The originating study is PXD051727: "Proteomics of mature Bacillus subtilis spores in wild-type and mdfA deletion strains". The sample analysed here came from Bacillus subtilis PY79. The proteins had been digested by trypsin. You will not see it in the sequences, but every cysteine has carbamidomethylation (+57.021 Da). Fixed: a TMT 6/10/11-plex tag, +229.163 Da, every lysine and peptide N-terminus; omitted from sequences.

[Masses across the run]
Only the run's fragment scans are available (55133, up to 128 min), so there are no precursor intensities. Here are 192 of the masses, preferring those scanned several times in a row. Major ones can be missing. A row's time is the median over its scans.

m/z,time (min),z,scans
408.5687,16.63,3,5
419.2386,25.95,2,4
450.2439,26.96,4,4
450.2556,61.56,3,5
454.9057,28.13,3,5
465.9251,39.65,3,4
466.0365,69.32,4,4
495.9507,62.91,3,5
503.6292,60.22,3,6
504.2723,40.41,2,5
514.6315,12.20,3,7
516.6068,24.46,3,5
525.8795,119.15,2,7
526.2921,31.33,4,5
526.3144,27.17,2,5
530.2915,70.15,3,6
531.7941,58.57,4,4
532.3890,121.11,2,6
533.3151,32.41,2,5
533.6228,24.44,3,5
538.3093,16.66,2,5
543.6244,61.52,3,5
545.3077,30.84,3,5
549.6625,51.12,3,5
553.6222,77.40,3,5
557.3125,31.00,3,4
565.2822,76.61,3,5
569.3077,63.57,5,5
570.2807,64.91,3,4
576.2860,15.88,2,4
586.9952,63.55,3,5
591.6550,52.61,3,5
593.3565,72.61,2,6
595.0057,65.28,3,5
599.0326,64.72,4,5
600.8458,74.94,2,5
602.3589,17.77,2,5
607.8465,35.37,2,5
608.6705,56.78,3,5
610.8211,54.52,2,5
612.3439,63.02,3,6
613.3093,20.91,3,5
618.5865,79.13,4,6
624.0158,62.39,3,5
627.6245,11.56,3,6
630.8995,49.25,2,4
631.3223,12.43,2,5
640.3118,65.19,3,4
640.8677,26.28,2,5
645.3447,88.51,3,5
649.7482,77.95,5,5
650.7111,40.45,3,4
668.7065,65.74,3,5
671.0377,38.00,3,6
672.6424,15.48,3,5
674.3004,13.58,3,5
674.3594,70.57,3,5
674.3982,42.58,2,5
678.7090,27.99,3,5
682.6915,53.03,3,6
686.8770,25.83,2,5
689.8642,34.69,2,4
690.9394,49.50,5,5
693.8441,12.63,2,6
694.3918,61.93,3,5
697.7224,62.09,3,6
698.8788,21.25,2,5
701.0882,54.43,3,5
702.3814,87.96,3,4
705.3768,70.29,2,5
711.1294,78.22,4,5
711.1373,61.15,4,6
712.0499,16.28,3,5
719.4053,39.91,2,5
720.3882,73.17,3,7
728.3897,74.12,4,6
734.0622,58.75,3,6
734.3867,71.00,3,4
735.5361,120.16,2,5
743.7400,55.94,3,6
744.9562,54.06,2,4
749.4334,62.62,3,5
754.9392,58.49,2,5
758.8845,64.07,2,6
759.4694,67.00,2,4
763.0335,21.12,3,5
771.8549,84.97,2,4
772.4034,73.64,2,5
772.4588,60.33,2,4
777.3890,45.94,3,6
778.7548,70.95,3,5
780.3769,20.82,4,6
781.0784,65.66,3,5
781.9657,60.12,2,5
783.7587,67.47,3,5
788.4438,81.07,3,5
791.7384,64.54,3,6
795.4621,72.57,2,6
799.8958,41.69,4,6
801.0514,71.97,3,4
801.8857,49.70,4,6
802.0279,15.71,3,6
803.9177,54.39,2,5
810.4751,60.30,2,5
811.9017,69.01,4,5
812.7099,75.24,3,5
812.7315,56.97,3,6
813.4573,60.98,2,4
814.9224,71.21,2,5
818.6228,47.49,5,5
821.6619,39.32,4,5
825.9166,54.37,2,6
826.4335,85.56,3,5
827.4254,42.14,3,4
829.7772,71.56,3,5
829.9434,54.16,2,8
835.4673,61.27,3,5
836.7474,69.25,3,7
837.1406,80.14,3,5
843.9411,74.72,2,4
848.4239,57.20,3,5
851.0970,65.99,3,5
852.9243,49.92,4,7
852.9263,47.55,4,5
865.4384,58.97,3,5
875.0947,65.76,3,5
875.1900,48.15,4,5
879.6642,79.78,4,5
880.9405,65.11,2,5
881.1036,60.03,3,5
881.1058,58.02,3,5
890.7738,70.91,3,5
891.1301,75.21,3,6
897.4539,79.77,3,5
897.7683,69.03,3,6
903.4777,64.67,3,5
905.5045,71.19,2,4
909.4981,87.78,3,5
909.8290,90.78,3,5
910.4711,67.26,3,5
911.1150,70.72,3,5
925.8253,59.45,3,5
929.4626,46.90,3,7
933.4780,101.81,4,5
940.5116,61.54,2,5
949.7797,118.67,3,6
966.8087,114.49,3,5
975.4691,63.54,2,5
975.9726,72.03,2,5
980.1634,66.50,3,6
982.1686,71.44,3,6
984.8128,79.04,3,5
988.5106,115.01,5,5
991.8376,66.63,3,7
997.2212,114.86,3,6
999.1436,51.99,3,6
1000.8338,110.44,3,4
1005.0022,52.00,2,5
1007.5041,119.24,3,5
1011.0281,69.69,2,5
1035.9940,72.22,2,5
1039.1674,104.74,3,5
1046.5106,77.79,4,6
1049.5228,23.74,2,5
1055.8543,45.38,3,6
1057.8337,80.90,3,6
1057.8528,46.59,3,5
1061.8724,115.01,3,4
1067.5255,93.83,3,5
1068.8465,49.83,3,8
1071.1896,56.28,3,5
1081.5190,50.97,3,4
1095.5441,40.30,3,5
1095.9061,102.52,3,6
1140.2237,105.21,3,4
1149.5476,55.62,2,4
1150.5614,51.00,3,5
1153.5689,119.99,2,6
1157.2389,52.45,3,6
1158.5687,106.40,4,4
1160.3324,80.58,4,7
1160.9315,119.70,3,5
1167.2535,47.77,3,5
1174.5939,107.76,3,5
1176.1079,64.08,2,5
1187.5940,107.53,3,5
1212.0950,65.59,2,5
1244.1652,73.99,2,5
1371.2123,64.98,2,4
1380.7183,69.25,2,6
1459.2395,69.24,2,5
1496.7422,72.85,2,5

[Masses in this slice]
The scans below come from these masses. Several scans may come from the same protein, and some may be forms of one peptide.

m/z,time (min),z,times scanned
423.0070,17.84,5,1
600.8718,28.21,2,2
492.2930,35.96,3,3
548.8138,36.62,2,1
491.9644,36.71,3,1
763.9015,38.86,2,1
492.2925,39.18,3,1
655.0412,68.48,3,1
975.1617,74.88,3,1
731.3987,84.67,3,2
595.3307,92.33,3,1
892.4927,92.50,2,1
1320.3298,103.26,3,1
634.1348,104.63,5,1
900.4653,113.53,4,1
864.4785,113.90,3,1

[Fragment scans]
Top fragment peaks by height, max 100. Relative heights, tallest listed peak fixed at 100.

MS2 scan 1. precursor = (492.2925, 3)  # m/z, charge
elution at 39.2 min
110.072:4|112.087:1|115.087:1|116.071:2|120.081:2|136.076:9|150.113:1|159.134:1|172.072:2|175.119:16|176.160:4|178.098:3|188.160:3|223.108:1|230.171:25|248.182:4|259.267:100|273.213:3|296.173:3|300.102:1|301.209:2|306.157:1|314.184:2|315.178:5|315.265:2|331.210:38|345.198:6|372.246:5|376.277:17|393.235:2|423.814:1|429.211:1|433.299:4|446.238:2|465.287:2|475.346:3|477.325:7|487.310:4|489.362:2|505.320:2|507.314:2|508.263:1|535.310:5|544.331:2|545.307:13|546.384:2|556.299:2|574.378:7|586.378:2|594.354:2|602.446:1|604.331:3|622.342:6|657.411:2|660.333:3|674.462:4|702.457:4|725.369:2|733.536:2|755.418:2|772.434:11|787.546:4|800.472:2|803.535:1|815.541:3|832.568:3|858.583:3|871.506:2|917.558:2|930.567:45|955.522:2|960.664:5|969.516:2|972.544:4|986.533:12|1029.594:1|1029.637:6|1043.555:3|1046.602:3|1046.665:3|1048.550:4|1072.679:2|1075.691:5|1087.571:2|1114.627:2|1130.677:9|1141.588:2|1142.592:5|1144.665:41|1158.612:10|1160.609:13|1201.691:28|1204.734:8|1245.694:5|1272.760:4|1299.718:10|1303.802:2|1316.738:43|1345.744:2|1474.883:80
Fragment matches: imm R-NH3 = 112.087, y1+ = 175.119, tag ion = 230.171, y3-NH3+ = 314.184, y3+ = 331.210, b1+ = 345.198, y4-NH3+ = 429.211, y4+ = 446.238, y5+ = 545.307, int(KLD) = 586.378, y6+ = 660.333, a2+ = 674.462, b2+ = 702.457, a3+ = 787.546, b3+ = 815.541, b4+ = 930.567, b5+ = 1029.637, y8+ = 1130.677, b6+ = 1144.665, b7+ = 1201.691
Ranking:
1) DKLDVN[+0.9840]GVR, near certain
Source protein: GTP cyclohydrolase 1 type 2 homolog (yqfO, P54472)

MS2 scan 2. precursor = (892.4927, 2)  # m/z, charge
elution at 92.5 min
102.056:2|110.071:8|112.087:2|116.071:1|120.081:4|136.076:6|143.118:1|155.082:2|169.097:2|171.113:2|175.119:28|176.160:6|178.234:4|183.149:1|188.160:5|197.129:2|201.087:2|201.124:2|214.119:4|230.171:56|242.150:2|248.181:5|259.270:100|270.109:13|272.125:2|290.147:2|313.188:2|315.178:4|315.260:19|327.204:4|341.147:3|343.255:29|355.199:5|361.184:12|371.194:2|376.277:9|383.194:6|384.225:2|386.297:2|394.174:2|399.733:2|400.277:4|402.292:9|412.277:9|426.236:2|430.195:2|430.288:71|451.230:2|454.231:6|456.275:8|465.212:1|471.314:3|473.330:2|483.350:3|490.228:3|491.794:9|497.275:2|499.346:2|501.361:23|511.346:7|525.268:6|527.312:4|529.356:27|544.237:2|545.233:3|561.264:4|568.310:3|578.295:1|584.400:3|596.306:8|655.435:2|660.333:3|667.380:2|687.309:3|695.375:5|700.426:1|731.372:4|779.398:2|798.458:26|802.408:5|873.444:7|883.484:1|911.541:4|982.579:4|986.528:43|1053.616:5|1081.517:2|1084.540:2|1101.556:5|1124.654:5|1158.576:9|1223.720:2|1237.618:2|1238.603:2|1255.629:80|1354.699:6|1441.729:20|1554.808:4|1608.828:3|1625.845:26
Fragment matches: imm E = 102.056, imm R-NH3 = 112.087, int(AV-CO) = 143.118, int(PG) = 155.082, int(AV) = 171.113, y1+ = 175.119, int(VP) = 197.129, int(AE) = 201.087, int(AAA) = 214.119, tag ion = 230.171, int(AAV) = 242.150, int(PGD) = 270.109, int(AEA) = 272.125, y2+ = 290.147, int(AAAV) = 313.188, a1+ = 315.260, int(IAAA) = 327.204, b1+ = 343.255, y3+ = 361.184, int(DIAA) = 371.194, int(PGDI) = 383.194, a2+ = 402.292, b2-H2O+ = 412.277, b2+ = 430.288, int(PGDIA) = 454.231, y4+ = 490.228, a3+ = 501.361, b3-H2O+ = 511.346, int(PGDIAA) = 525.268, b3+ = 529.356, y5-NH3+ = 544.237, y5+ = 561.264, y6+ = 660.333, y7+ = 731.372, b6+ = 798.458, y8+ = 802.408, y9+ = 873.444, precursor-H2O++ = 883.484, b7+ = 911.541, b8+ = 982.579, y10+ = 986.528, b9+ = 1053.616, y11+ = 1101.556, b10+ = 1124.654, y12+ = 1158.576, b11+ = 1223.720, y13-H2O+ = 1237.618, y13-NH3+ = 1238.603, y13+ = 1255.629, y14+ = 1354.699, y15+ = 1441.729
Ranking:
1) LSVPGDIAAAVAEADR, near certain
Source protein: Glutamine--fructose-6-phosphate aminotransferase [isomerizing] (glmS, P0CI73)

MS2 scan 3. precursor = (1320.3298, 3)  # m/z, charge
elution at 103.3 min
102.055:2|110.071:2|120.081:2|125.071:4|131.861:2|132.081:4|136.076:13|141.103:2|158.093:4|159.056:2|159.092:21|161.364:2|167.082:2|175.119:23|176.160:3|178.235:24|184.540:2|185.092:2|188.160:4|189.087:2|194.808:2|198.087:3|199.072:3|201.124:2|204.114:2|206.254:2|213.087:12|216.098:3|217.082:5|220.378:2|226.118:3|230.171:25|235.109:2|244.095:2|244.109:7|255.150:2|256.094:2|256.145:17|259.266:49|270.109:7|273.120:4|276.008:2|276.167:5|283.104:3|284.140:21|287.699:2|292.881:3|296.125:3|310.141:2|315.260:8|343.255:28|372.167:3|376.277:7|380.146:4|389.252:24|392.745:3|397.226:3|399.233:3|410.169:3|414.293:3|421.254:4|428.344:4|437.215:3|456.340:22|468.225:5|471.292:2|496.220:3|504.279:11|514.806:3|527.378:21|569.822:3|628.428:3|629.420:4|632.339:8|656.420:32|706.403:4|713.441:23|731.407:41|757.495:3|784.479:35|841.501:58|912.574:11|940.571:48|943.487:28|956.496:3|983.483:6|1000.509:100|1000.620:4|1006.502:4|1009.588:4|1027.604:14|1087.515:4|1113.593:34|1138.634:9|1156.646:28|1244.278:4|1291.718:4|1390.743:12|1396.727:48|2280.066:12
Fragment matches: none made
Ranking: no reliable match

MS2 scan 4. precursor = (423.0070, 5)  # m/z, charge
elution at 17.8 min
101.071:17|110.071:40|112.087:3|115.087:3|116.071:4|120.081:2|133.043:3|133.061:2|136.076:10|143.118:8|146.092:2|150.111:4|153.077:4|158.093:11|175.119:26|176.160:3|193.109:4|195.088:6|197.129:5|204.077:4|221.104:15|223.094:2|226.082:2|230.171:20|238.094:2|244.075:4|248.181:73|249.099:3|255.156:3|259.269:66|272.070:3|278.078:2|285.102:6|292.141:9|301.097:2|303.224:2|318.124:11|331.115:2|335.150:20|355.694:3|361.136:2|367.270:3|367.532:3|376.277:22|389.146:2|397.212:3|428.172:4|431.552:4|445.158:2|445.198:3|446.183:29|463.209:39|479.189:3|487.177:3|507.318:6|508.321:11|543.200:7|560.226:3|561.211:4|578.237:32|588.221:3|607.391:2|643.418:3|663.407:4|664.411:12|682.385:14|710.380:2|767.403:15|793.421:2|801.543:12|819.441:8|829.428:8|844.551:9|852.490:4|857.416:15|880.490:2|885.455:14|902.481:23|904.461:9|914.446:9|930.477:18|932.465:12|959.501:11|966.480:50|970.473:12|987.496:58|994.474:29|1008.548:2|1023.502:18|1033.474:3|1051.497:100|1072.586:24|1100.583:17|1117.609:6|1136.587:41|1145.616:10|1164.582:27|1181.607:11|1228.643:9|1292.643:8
Fragment matches: none made
Ranking: unassigned

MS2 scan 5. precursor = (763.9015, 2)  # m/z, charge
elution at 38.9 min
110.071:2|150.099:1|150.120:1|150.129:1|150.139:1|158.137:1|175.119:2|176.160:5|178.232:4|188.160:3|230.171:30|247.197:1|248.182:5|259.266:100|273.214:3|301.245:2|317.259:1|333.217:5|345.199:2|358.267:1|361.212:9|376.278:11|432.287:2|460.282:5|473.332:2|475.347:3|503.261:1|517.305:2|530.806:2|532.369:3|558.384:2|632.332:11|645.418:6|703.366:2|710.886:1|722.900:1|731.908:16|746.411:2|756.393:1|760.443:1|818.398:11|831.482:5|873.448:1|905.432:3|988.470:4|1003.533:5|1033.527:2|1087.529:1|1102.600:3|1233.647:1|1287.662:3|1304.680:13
Fragment matches: tag ion = 230.171, a1+ = 333.217, y1-H2O+ = 358.267, b1+ = 361.212, y1+ = 376.278, a2+ = 432.287, b2+ = 460.282, y2+ = 475.347, b3+ = 517.305, y3-CH4SO+ = 558.384, b4+ = 632.332, y4-CH4SO+ = 645.418, b5+ = 703.366, precursor-CH4SO++ = 731.908, y5-CH4SO+ = 760.443, b6+ = 818.398, y6-CH4SO+ = 831.482, b7+ = 905.432, b8-CH4SO+ = 988.470, y8-CH4SO+ = 1003.533, b9-CH4SO+ = 1087.529, y9-CH4SO+ = 1102.600
Ranking:
1) MVGDADSM[+15.9949]VK, near certain
Source protein: GTP cyclohydrolase 1 type 2 homolog (yqfO, P54472)

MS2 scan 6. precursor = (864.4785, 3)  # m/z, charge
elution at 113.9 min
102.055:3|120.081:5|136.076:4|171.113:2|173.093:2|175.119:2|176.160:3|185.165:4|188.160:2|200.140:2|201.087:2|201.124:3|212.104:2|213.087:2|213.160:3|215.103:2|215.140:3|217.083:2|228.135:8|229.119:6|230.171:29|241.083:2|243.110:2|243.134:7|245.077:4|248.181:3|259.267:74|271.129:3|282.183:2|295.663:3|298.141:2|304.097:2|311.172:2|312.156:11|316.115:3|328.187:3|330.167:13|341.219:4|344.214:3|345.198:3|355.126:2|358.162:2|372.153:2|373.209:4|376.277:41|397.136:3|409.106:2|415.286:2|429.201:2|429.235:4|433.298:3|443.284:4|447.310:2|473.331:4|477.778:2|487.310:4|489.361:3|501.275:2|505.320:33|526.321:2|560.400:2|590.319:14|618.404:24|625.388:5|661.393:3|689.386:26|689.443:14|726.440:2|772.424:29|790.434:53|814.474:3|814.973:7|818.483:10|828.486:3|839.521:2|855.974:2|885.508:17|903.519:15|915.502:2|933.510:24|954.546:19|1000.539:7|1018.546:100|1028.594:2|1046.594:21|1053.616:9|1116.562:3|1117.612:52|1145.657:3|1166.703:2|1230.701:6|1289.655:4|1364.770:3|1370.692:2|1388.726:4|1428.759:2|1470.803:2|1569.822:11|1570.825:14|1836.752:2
Fragment matches: imm E = 102.055, int(EA-CO) = 173.093, int(VL-CO) = 185.165, int(EA) = 201.087, int(VT) = 201.124, int(VL) = 213.160, int(DV) = 215.103, int(TL) = 215.140, int(ES) = 217.083, int(LD) = 229.119, tag ion = 230.171, int(LE) = 243.134, int(DE) = 245.077, int(TLD-H2O) = 312.156, int(DEA) = 316.115, int(LDV) = 328.187, int(TLD) = 330.167, b1+ = 344.214, int(IDE) = 358.162, y1+ = 376.277, a2+ = 415.286, int(IDEA) = 429.201, int(VTLD) = 429.235, b2+ = 443.284, y2-H2O+ = 487.310, y2+ = 505.320, b3-CH4SO+ = 526.321, b3+ = 590.319, y3+ = 618.404, b4-CH4SO+ = 625.388, a4+ = 661.393, b4+ = 689.386, y4+ = 689.443, b5-CH4SO+ = 726.440, b5-H2O+ = 772.424, b5+ = 790.434, y5+ = 818.483, b6-CH4SO+ = 839.521, b6-H2O+ = 885.508, b6+ = 903.519, y6-H2O+ = 915.502, y6+ = 933.510, b7-CH4SO+ = 954.546, b7-H2O+ = 1000.539, b7+ = 1018.546, y7-H2O+ = 1028.594, y7+ = 1046.594, b8-CH4SO+ = 1053.616, b8+ = 1117.612, y8+ = 1145.657, b9-CH4SO+ = 1166.703, b9+ = 1230.701, b11-H2O+ = 1428.759
Ranking:
1) NVM[+15.9949]VTLDVLESVIDEAIEK, near certain
Source protein: GTP cyclohydrolase 1 type 2 homolog (yqfO, P54472)

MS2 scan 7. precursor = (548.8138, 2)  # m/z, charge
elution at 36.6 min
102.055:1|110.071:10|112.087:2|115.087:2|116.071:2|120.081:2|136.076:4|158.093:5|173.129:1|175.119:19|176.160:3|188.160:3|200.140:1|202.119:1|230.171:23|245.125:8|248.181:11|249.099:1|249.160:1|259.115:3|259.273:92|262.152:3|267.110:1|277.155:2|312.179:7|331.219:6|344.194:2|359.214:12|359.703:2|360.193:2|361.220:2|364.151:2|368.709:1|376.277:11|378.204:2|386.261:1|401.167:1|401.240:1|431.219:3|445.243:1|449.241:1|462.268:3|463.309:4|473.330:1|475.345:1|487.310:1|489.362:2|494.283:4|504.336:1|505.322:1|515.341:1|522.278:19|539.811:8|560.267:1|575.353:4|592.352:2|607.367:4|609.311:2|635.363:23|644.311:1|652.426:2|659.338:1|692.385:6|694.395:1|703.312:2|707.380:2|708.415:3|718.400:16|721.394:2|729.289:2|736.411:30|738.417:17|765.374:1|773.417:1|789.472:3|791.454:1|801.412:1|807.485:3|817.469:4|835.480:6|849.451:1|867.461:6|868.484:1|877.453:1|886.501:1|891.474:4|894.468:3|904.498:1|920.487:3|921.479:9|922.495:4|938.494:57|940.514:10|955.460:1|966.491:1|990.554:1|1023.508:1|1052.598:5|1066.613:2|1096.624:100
Fragment matches: imm E = 102.055, imm R-NH3 = 112.087, imm Y = 136.076, y1-NH3+ = 158.093, y1+ = 175.119, tag ion = 230.171, y2-NH3+ = 245.125, y2+ = 262.152, a1+ = 331.219, y3-NH3+ = 344.194, b1+ = 359.214, int(YLT-H2O) = 360.193, y3+ = 361.220, int(YLT) = 378.204, int(LTVS) = 401.240, y4-NH3+ = 445.243, y4+ = 462.268, a2+ = 494.283, b2+ = 522.278, precursor-H2O++ = 539.811, y5+ = 575.353, a3+ = 607.367, b3+ = 635.363, a4+ = 708.415, b4-H2O+ = 718.400, y6-NH3+ = 721.394, b4+ = 736.411, y6+ = 738.417, a5+ = 807.485, b5-H2O+ = 817.469, b5+ = 835.480, b6-H2O+ = 904.498, precursor+ = 1096.624
Ranking:
1) EYLTVSR, near certain
Source protein: Glutamine--fructose-6-phosphate aminotransferase [isomerizing] (glmS, P0CI73)

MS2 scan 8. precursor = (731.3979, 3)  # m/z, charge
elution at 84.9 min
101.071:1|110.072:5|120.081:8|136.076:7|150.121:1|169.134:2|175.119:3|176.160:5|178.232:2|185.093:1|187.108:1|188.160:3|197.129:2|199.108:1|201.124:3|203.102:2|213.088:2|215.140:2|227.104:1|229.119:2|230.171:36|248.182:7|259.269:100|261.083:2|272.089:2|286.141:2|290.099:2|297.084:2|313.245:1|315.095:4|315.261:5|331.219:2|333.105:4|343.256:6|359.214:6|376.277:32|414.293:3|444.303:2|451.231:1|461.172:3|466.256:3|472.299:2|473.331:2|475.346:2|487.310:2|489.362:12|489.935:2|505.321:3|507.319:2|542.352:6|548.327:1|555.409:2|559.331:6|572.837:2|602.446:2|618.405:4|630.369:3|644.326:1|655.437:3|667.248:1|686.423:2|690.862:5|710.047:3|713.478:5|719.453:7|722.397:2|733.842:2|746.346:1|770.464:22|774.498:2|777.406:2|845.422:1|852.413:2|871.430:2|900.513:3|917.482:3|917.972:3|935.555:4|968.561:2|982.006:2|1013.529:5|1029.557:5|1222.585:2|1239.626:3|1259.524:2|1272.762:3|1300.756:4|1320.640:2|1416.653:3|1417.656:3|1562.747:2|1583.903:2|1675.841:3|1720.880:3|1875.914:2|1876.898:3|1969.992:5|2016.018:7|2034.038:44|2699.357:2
Fragment matches: imm Q = 101.071, imm F = 120.081, imm Y = 136.076, tag ion = 230.171, a1+ = 331.219, b1+ = 359.214, y1+ = 376.277, a2+ = 444.303, b2+ = 472.299, y2+ = 489.362, b3+ = 559.331, y3+ = 618.405, b4+ = 722.397, y15++ = 917.482, y14+ = 1720.880
Ranking:
1) EISYIQAEGFAGGELK and a sodium ion in place of a proton (+21.982 Da), position not fixed by the fragments, toss-up
Source protein: Glutamine--fructose-6-phosphate aminotransferase [isomerizing] (glmS, P0CI73), if the peptide is right

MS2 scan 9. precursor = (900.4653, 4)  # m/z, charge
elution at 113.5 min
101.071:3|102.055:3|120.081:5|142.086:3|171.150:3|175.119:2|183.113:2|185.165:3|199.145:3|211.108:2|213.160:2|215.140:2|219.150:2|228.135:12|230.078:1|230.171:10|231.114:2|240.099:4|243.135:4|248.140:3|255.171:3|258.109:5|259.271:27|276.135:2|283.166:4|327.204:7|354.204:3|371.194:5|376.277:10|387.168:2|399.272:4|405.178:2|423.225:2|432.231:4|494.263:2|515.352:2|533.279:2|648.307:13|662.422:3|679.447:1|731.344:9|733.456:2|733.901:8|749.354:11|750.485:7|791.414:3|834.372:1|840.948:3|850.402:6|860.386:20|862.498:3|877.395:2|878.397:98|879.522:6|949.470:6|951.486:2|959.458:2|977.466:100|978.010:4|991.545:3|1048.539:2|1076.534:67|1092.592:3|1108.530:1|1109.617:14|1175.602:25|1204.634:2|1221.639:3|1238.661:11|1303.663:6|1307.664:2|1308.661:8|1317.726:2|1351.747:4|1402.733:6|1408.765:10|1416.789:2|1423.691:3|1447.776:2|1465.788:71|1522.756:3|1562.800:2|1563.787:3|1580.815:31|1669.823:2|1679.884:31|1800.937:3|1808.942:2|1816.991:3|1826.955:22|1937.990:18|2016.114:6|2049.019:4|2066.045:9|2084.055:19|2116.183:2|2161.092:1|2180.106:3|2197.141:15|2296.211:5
Fragment matches: imm Q = 101.071, imm E = 102.055, imm F = 120.081, int(VV-CO) = 171.150, int(VI-CO) = 185.165, int(VV) = 199.145, int(VI) = 213.160, int(IE-CO) = 215.140, int(VQ) = 228.135, int(N[+0.9840]GG) = 230.078, tag ion = 230.171, int(EQ-H2O) = 240.099, int(IE) = 243.135, int(QF-CO) = 248.140, int(EQ) = 258.109, int(QF) = 276.135, int(VVQ) = 327.204, int(IEQ) = 371.194, y1+ = 376.277, int(EQF-H2O) = 387.168, int(EQF) = 405.178, b2+ = 432.231, y2-NH3+ = 515.352, b3+ = 533.279, b4+ = 648.307, y3-NH3+ = 662.422, y3+ = 679.447, b5-H2O+ = 731.344, y4-NH3+ = 733.456, b5+ = 749.354, y4+ = 750.485, a6+ = 850.402, b6-H2O+ = 860.386, y5-NH3+ = 862.498, b6+ = 878.397, y5+ = 879.522, a7+ = 949.470, b7-H2O+ = 959.458, b7+ = 977.466, y15++ = 978.010, y6-NH3+ = 991.545, a8+ = 1048.539, b8+ = 1076.534, y7-NH3+ = 1092.592, y7+ = 1109.617, b9+ = 1175.602, y8-NH3+ = 1221.639, y8+ = 1238.661, b10+ = 1303.663, y9+ = 1351.747, b11+ = 1402.733, y10+ = 1408.765, y11-H2O+ = 1447.776, y11+ = 1465.788, y12-H2O+ = 1562.800, y12-NH3+ = 1563.787, y12+ = 1580.815, y13+ = 1679.884, y14-H2O+ = 1808.942, y14+ = 1826.955, y15-NH3+ = 1937.990, y16-H2O+ = 2066.045, y16+ = 2084.055, y17-NH3+ = 2180.106, y17+ = 2197.141, y18+ = 2296.211
Ranking:
1) SDTDTEVVVQVIEQFVN[+0.9840]GGLETEEAFRK, near certain
Source protein: Glutamine--fructose-6-phosphate aminotransferase [isomerizing] (glmS, P0CI73)

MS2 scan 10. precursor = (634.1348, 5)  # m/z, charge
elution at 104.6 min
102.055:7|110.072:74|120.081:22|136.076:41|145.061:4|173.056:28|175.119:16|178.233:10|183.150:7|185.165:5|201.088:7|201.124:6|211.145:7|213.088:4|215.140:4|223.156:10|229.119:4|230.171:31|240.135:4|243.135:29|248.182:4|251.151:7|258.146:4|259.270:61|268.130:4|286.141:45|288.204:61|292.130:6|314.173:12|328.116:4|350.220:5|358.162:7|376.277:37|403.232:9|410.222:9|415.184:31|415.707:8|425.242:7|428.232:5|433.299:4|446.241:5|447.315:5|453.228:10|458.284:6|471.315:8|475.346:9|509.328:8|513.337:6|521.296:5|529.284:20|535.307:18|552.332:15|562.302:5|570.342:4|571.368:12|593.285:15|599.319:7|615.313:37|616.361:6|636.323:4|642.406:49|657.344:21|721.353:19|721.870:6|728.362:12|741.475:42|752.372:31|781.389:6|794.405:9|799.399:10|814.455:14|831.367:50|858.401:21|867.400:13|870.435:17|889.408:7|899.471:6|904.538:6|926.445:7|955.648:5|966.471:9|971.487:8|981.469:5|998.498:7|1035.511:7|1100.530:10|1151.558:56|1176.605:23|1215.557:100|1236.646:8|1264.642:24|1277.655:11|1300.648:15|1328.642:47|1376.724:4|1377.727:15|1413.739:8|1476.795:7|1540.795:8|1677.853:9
Fragment matches: imm E = 102.055, imm H = 110.072, y1+ = 175.119, tag ion = 230.171, y2+ = 288.204, int(PDD) = 328.116, int(IVH) = 350.220, int(LED) = 358.162, y3+ = 403.232, int(PLVD) = 425.242, b3-CH4SO+ = 529.284, int(PLVDH) = 562.302, b3+ = 593.285, y5+ = 615.313, b4-CH4SO+ = 657.344, y6+ = 752.372, b5-CH4SO+ = 794.405, b5+ = 858.401, y7+ = 867.400, y8+ = 966.471, b6+ = 971.487, b7+ = 1100.530, b8-CH4SO+ = 1151.558, y10+ = 1176.605, b8+ = 1215.557, b9-CH4SO+ = 1264.642, y11+ = 1277.655, a9+ = 1300.648, b9+ = 1328.642, y12+ = 1376.724, b10-CH4SO+ = 1377.727, b11-CH4SO+ = 1476.795, b11+ = 1540.795, b12+ = 1677.853
Ranking:
1) M[+15.9949]TDQHLEDLIVHIVTPLVDHPDDIR, near certain
Source protein: RNA-binding protein KhpA (khpA, O31738)

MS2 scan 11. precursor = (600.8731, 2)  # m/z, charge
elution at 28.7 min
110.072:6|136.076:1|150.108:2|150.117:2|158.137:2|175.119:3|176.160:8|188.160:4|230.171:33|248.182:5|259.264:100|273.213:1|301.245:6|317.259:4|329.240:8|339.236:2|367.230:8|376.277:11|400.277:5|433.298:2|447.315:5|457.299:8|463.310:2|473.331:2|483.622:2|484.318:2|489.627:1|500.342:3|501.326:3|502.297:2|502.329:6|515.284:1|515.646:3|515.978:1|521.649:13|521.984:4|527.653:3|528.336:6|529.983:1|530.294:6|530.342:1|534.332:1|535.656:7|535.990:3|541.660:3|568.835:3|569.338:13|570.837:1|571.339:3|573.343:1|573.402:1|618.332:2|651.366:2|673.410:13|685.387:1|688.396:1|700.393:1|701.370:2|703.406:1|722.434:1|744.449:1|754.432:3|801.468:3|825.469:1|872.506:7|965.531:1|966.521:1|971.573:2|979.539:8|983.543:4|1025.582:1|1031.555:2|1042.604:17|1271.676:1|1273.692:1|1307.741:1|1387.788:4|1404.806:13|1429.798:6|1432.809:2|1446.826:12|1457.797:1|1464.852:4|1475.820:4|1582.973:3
Fragment matches: tag ion = 230.171, a1+ = 301.245, b1+ = 329.240, y1+ = 376.277, b2+ = 400.277, y2+ = 447.315, b3+ = 457.299, a4+ = 500.342, b4+ = 528.336, y4+ = 673.410, y5+ = 744.449, b6+ = 754.432, y6+ = 801.468, b7+ = 825.469, y7+ = 872.506
Ranking:
1) VAGAPEAK, near certain
Source protein: L-asparaginase 2 (ansZ, O34482)

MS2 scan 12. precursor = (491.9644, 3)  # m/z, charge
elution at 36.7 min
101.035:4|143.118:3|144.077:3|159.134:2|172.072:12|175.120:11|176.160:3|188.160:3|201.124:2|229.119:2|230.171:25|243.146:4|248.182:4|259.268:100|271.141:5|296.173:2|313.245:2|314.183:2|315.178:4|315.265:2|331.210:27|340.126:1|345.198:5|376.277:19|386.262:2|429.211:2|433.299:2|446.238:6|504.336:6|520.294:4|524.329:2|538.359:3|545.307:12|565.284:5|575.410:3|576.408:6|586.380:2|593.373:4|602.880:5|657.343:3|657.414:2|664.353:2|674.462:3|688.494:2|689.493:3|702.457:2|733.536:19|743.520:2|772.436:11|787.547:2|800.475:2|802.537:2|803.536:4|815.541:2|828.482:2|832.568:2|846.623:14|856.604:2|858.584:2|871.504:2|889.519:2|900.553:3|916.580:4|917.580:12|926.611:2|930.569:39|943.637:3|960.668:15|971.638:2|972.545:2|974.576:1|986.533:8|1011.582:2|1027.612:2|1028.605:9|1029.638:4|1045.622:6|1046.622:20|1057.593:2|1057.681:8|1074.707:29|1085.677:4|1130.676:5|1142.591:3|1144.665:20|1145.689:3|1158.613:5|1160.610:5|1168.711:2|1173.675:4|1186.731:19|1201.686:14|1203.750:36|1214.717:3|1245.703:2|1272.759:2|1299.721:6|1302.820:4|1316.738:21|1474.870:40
Relative to scan 1, the neutral mass is about 0.98 Da lighter. The peaks in common include that scan's b1+, b2+, b3+, b4+, b5+, y1+ and y3+.
Fragment matches: y1+ = 175.120, tag ion = 230.171, y3-NH3+ = 314.183, y3+ = 331.210, b1+ = 345.198, a2+ = 674.462, b2+ = 702.457, y7+ = 772.436, a3+ = 787.547, b3+ = 815.541, b4+ = 930.569, b5+ = 1029.638
Ranking:
1) DKLDVNGVR, very likely
Source protein: GTP cyclohydrolase 1 type 2 homolog (yqfO, P54472)

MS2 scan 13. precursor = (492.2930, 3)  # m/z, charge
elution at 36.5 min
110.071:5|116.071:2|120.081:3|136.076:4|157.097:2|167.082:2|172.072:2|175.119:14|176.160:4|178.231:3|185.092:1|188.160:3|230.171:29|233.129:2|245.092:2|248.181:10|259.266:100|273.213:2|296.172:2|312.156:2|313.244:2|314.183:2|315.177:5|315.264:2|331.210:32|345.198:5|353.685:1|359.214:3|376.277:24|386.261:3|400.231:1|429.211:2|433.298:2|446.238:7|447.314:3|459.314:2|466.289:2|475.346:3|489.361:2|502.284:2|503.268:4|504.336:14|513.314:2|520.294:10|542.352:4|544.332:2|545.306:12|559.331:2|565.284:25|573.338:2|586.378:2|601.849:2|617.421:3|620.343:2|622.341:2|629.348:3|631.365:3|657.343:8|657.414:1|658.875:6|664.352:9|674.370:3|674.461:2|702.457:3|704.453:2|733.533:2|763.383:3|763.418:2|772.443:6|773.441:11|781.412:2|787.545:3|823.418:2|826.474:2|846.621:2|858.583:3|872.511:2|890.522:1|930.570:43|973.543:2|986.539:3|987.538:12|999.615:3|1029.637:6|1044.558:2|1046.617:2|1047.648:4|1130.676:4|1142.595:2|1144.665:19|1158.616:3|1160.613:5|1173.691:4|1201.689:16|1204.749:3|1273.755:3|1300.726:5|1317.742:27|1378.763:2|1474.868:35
Same precursor as scan 1, but 3 min earlier. Recurring here: that scan's b5+, b6+, b7+, y1+, y3+, y4+, y5+ and y8+.
Fragment matches: y1+ = 175.119, tag ion = 230.171, y3-NH3+ = 314.183, y3+ = 331.210, b1+ = 345.198, y4-NH3+ = 429.211, y4+ = 446.238, y5+ = 545.306, int(KLD) = 586.378, a2+ = 674.461, b2+ = 702.457, a3+ = 787.545, b4+ = 930.570, b5+ = 1029.637, y8+ = 1130.676, b6+ = 1144.665, a7+ = 1173.691, b7+ = 1201.689, precursor+ = 1474.868
Ranking:
1) DKLDVN[+0.9840]GVR, near certain
Source protein: GTP cyclohydrolase 1 type 2 homolog (yqfO, P54472)

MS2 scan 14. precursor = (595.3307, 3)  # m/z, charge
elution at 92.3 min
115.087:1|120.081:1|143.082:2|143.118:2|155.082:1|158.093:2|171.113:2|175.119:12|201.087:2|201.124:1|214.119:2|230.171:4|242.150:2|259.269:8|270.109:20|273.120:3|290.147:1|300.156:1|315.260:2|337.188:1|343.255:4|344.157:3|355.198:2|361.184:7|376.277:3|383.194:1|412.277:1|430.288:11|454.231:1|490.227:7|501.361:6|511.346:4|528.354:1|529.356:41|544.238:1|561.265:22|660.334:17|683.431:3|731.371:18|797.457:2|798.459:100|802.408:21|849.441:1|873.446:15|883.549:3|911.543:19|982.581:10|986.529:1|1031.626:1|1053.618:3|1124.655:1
Same neutral mass as scan 2, in a different charge state and at about the same time. The peaks in common include scan 2's y3+, y4+, y5+, y6+, y7+, y8+, y9+ and y10+.
Fragment matches: int(AA-CO) = 115.087, int(AA) = 143.082, int(AV-CO) = 143.118, int(PG) = 155.082, y1-NH3+ = 158.093, int(AV) = 171.113, y1+ = 175.119, int(AE) = 201.087, int(AAA) = 214.119, tag ion = 230.171, int(AAV) = 242.150, int(PGD) = 270.109, y2-NH3+ = 273.120, y2+ = 290.147, int(DIA) = 300.156, a1+ = 315.260, b1+ = 343.255, y3-NH3+ = 344.157, y3+ = 361.184, int(PGDI) = 383.194, b2-H2O+ = 412.277, b2+ = 430.288, int(PGDIA) = 454.231, y4+ = 490.227, a3+ = 501.361, b3-H2O+ = 511.346, b3+ = 529.356, y5-NH3+ = 544.238, y5+ = 561.265, y6+ = 660.334, b5+ = 683.431, y7+ = 731.371, b6+ = 798.459, y8+ = 802.408, y9+ = 873.446, a7+ = 883.549, b7+ = 911.543, b8+ = 982.581, y10+ = 986.529, b9+ = 1053.618, b10+ = 1124.655
Ranking:
1) LSVPGDIAAAVAEADR, near certain
Source protein: Glutamine--fructose-6-phosphate aminotransferase [isomerizing] (glmS, P0CI73)

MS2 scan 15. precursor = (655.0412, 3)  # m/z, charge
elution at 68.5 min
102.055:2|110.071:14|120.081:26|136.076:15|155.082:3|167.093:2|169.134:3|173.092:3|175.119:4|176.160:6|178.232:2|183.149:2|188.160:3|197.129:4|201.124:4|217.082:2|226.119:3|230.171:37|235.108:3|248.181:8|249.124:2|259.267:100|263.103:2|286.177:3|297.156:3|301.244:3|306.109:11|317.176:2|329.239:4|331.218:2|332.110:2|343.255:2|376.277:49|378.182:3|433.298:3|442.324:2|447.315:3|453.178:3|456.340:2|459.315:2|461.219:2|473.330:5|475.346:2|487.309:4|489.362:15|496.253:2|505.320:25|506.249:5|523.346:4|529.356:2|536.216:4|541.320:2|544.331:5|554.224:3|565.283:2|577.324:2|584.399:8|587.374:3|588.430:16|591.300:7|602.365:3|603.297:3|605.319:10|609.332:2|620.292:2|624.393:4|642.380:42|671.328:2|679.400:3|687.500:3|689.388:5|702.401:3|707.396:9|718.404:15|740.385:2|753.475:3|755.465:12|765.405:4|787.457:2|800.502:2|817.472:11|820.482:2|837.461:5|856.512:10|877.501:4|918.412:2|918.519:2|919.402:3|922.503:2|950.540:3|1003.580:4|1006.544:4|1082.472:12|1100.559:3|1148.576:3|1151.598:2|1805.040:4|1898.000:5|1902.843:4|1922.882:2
Fragment matches: imm E = 102.055, tag ion = 230.171, a1+ = 331.218, y1+ = 376.277, y2+ = 489.362, b2+ = 506.249, b3-CH4SO+ = 541.320, a3+ = 577.324, y3+ = 588.430, b3+ = 605.319, y4+ = 687.500, b4+ = 718.404, b5-CH4SO+ = 753.475, b5+ = 817.472, b6+ = 918.519, b8+ = 1148.576
Ranking:
1) EM[+15.9949]VIVTDDQVVIK, very likely
Source protein: Glutamine--fructose-6-phosphate aminotransferase [isomerizing] (glmS, P0CI73)

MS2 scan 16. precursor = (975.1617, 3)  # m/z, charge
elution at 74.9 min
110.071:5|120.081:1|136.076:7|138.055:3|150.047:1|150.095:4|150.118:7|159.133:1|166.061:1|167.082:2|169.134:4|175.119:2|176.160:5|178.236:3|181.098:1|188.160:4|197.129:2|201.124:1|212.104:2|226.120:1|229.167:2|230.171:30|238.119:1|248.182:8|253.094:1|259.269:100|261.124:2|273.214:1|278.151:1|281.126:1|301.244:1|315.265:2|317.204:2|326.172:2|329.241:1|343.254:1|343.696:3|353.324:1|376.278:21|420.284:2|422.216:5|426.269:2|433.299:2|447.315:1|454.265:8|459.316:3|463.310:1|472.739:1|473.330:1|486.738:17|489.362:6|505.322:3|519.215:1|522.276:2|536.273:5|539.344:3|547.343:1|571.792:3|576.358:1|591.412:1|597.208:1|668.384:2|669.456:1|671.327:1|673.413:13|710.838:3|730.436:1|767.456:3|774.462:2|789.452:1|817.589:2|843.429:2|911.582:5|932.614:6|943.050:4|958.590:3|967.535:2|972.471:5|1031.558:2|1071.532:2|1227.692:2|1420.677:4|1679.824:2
Fragment matches: imm H = 110.071, imm Y = 136.076, tag ion = 230.171, b1+ = 317.204, int(PVE) = 326.172, y1+ = 376.278, b5++ = 422.216, a2+ = 426.269, b2+ = 454.265, b6++ = 486.738, y2+ = 505.322, int(PYEE) = 519.215, b7++ = 536.273, b8++ = 571.792, y3+ = 576.358, y4+ = 673.413, b10++ = 710.838, y5+ = 774.462, b5+ = 843.429, b6+ = 972.471, y7+ = 1031.558, b7+ = 1071.532, y9+ = 1227.692, b10+ = 1420.677
Ranking:
1) SHPYEEVAYDIYPVEQTPAEK, near certain
Source protein: GTP cyclohydrolase 1 type 2 homolog (yqfO, P54472)

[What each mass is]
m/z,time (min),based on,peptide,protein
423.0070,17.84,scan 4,unlabelled,-
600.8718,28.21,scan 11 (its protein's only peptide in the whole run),VAGAPEAK,ansZ (rests on one peptide)
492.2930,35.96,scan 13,DKLDVN[+0.9840]GVR,yqfO
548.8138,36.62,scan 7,EYLTVSR,glmS
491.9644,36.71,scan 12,DKLDVNGVR,yqfO
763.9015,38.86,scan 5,MVGDADSM[+15.9949]VK,yqfO
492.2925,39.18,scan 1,DKLDVN[+0.9840]GVR,yqfO
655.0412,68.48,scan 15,EM[+15.9949]VIVTDDQVVIK,glmS
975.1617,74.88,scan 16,SHPYEEVAYDIYPVEQTPAEK,yqfO
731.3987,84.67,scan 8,EISYIQAEGFAGGELK + a sodium ion in place of a proton (+21.982 Da) (site open) (only a guess),"glmS, if the peptide is right"
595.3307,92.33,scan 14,LSVPGDIAAAVAEADR,glmS
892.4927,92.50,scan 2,LSVPGDIAAAVAEADR,glmS
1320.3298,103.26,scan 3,unlabelled,-
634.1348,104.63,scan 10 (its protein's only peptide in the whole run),M[+15.9949]TDQHLEDLIVHIVTPLVDHPDDIR,khpA (rests on one peptide)
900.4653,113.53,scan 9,SDTDTEVVVQVIEQFVN[+0.9840]GGLETEEAFRK,glmS
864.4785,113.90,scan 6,NVM[+15.9949]VTLDVLESVIDEAIEK,yqfO

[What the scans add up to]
- Scans 1, 5, 6, 12, 13 and 16: 4 peptides of GTP cyclohydrolase 1 type 2 homolog (yqfO, P54472). These scans cover residues 42-60, 223-243 and 266-284 of its 373 residues.
- Scans 2, 7, 9, 14 and 15: 4 peptides of Glutamine--fructose-6-phosphate aminotransferase [isomerizing] (glmS, P0CI73). These scans cover residues 120-147, 210-222, 277-292 and 455-461 of its 600 residues. Scan 8 may belong here too.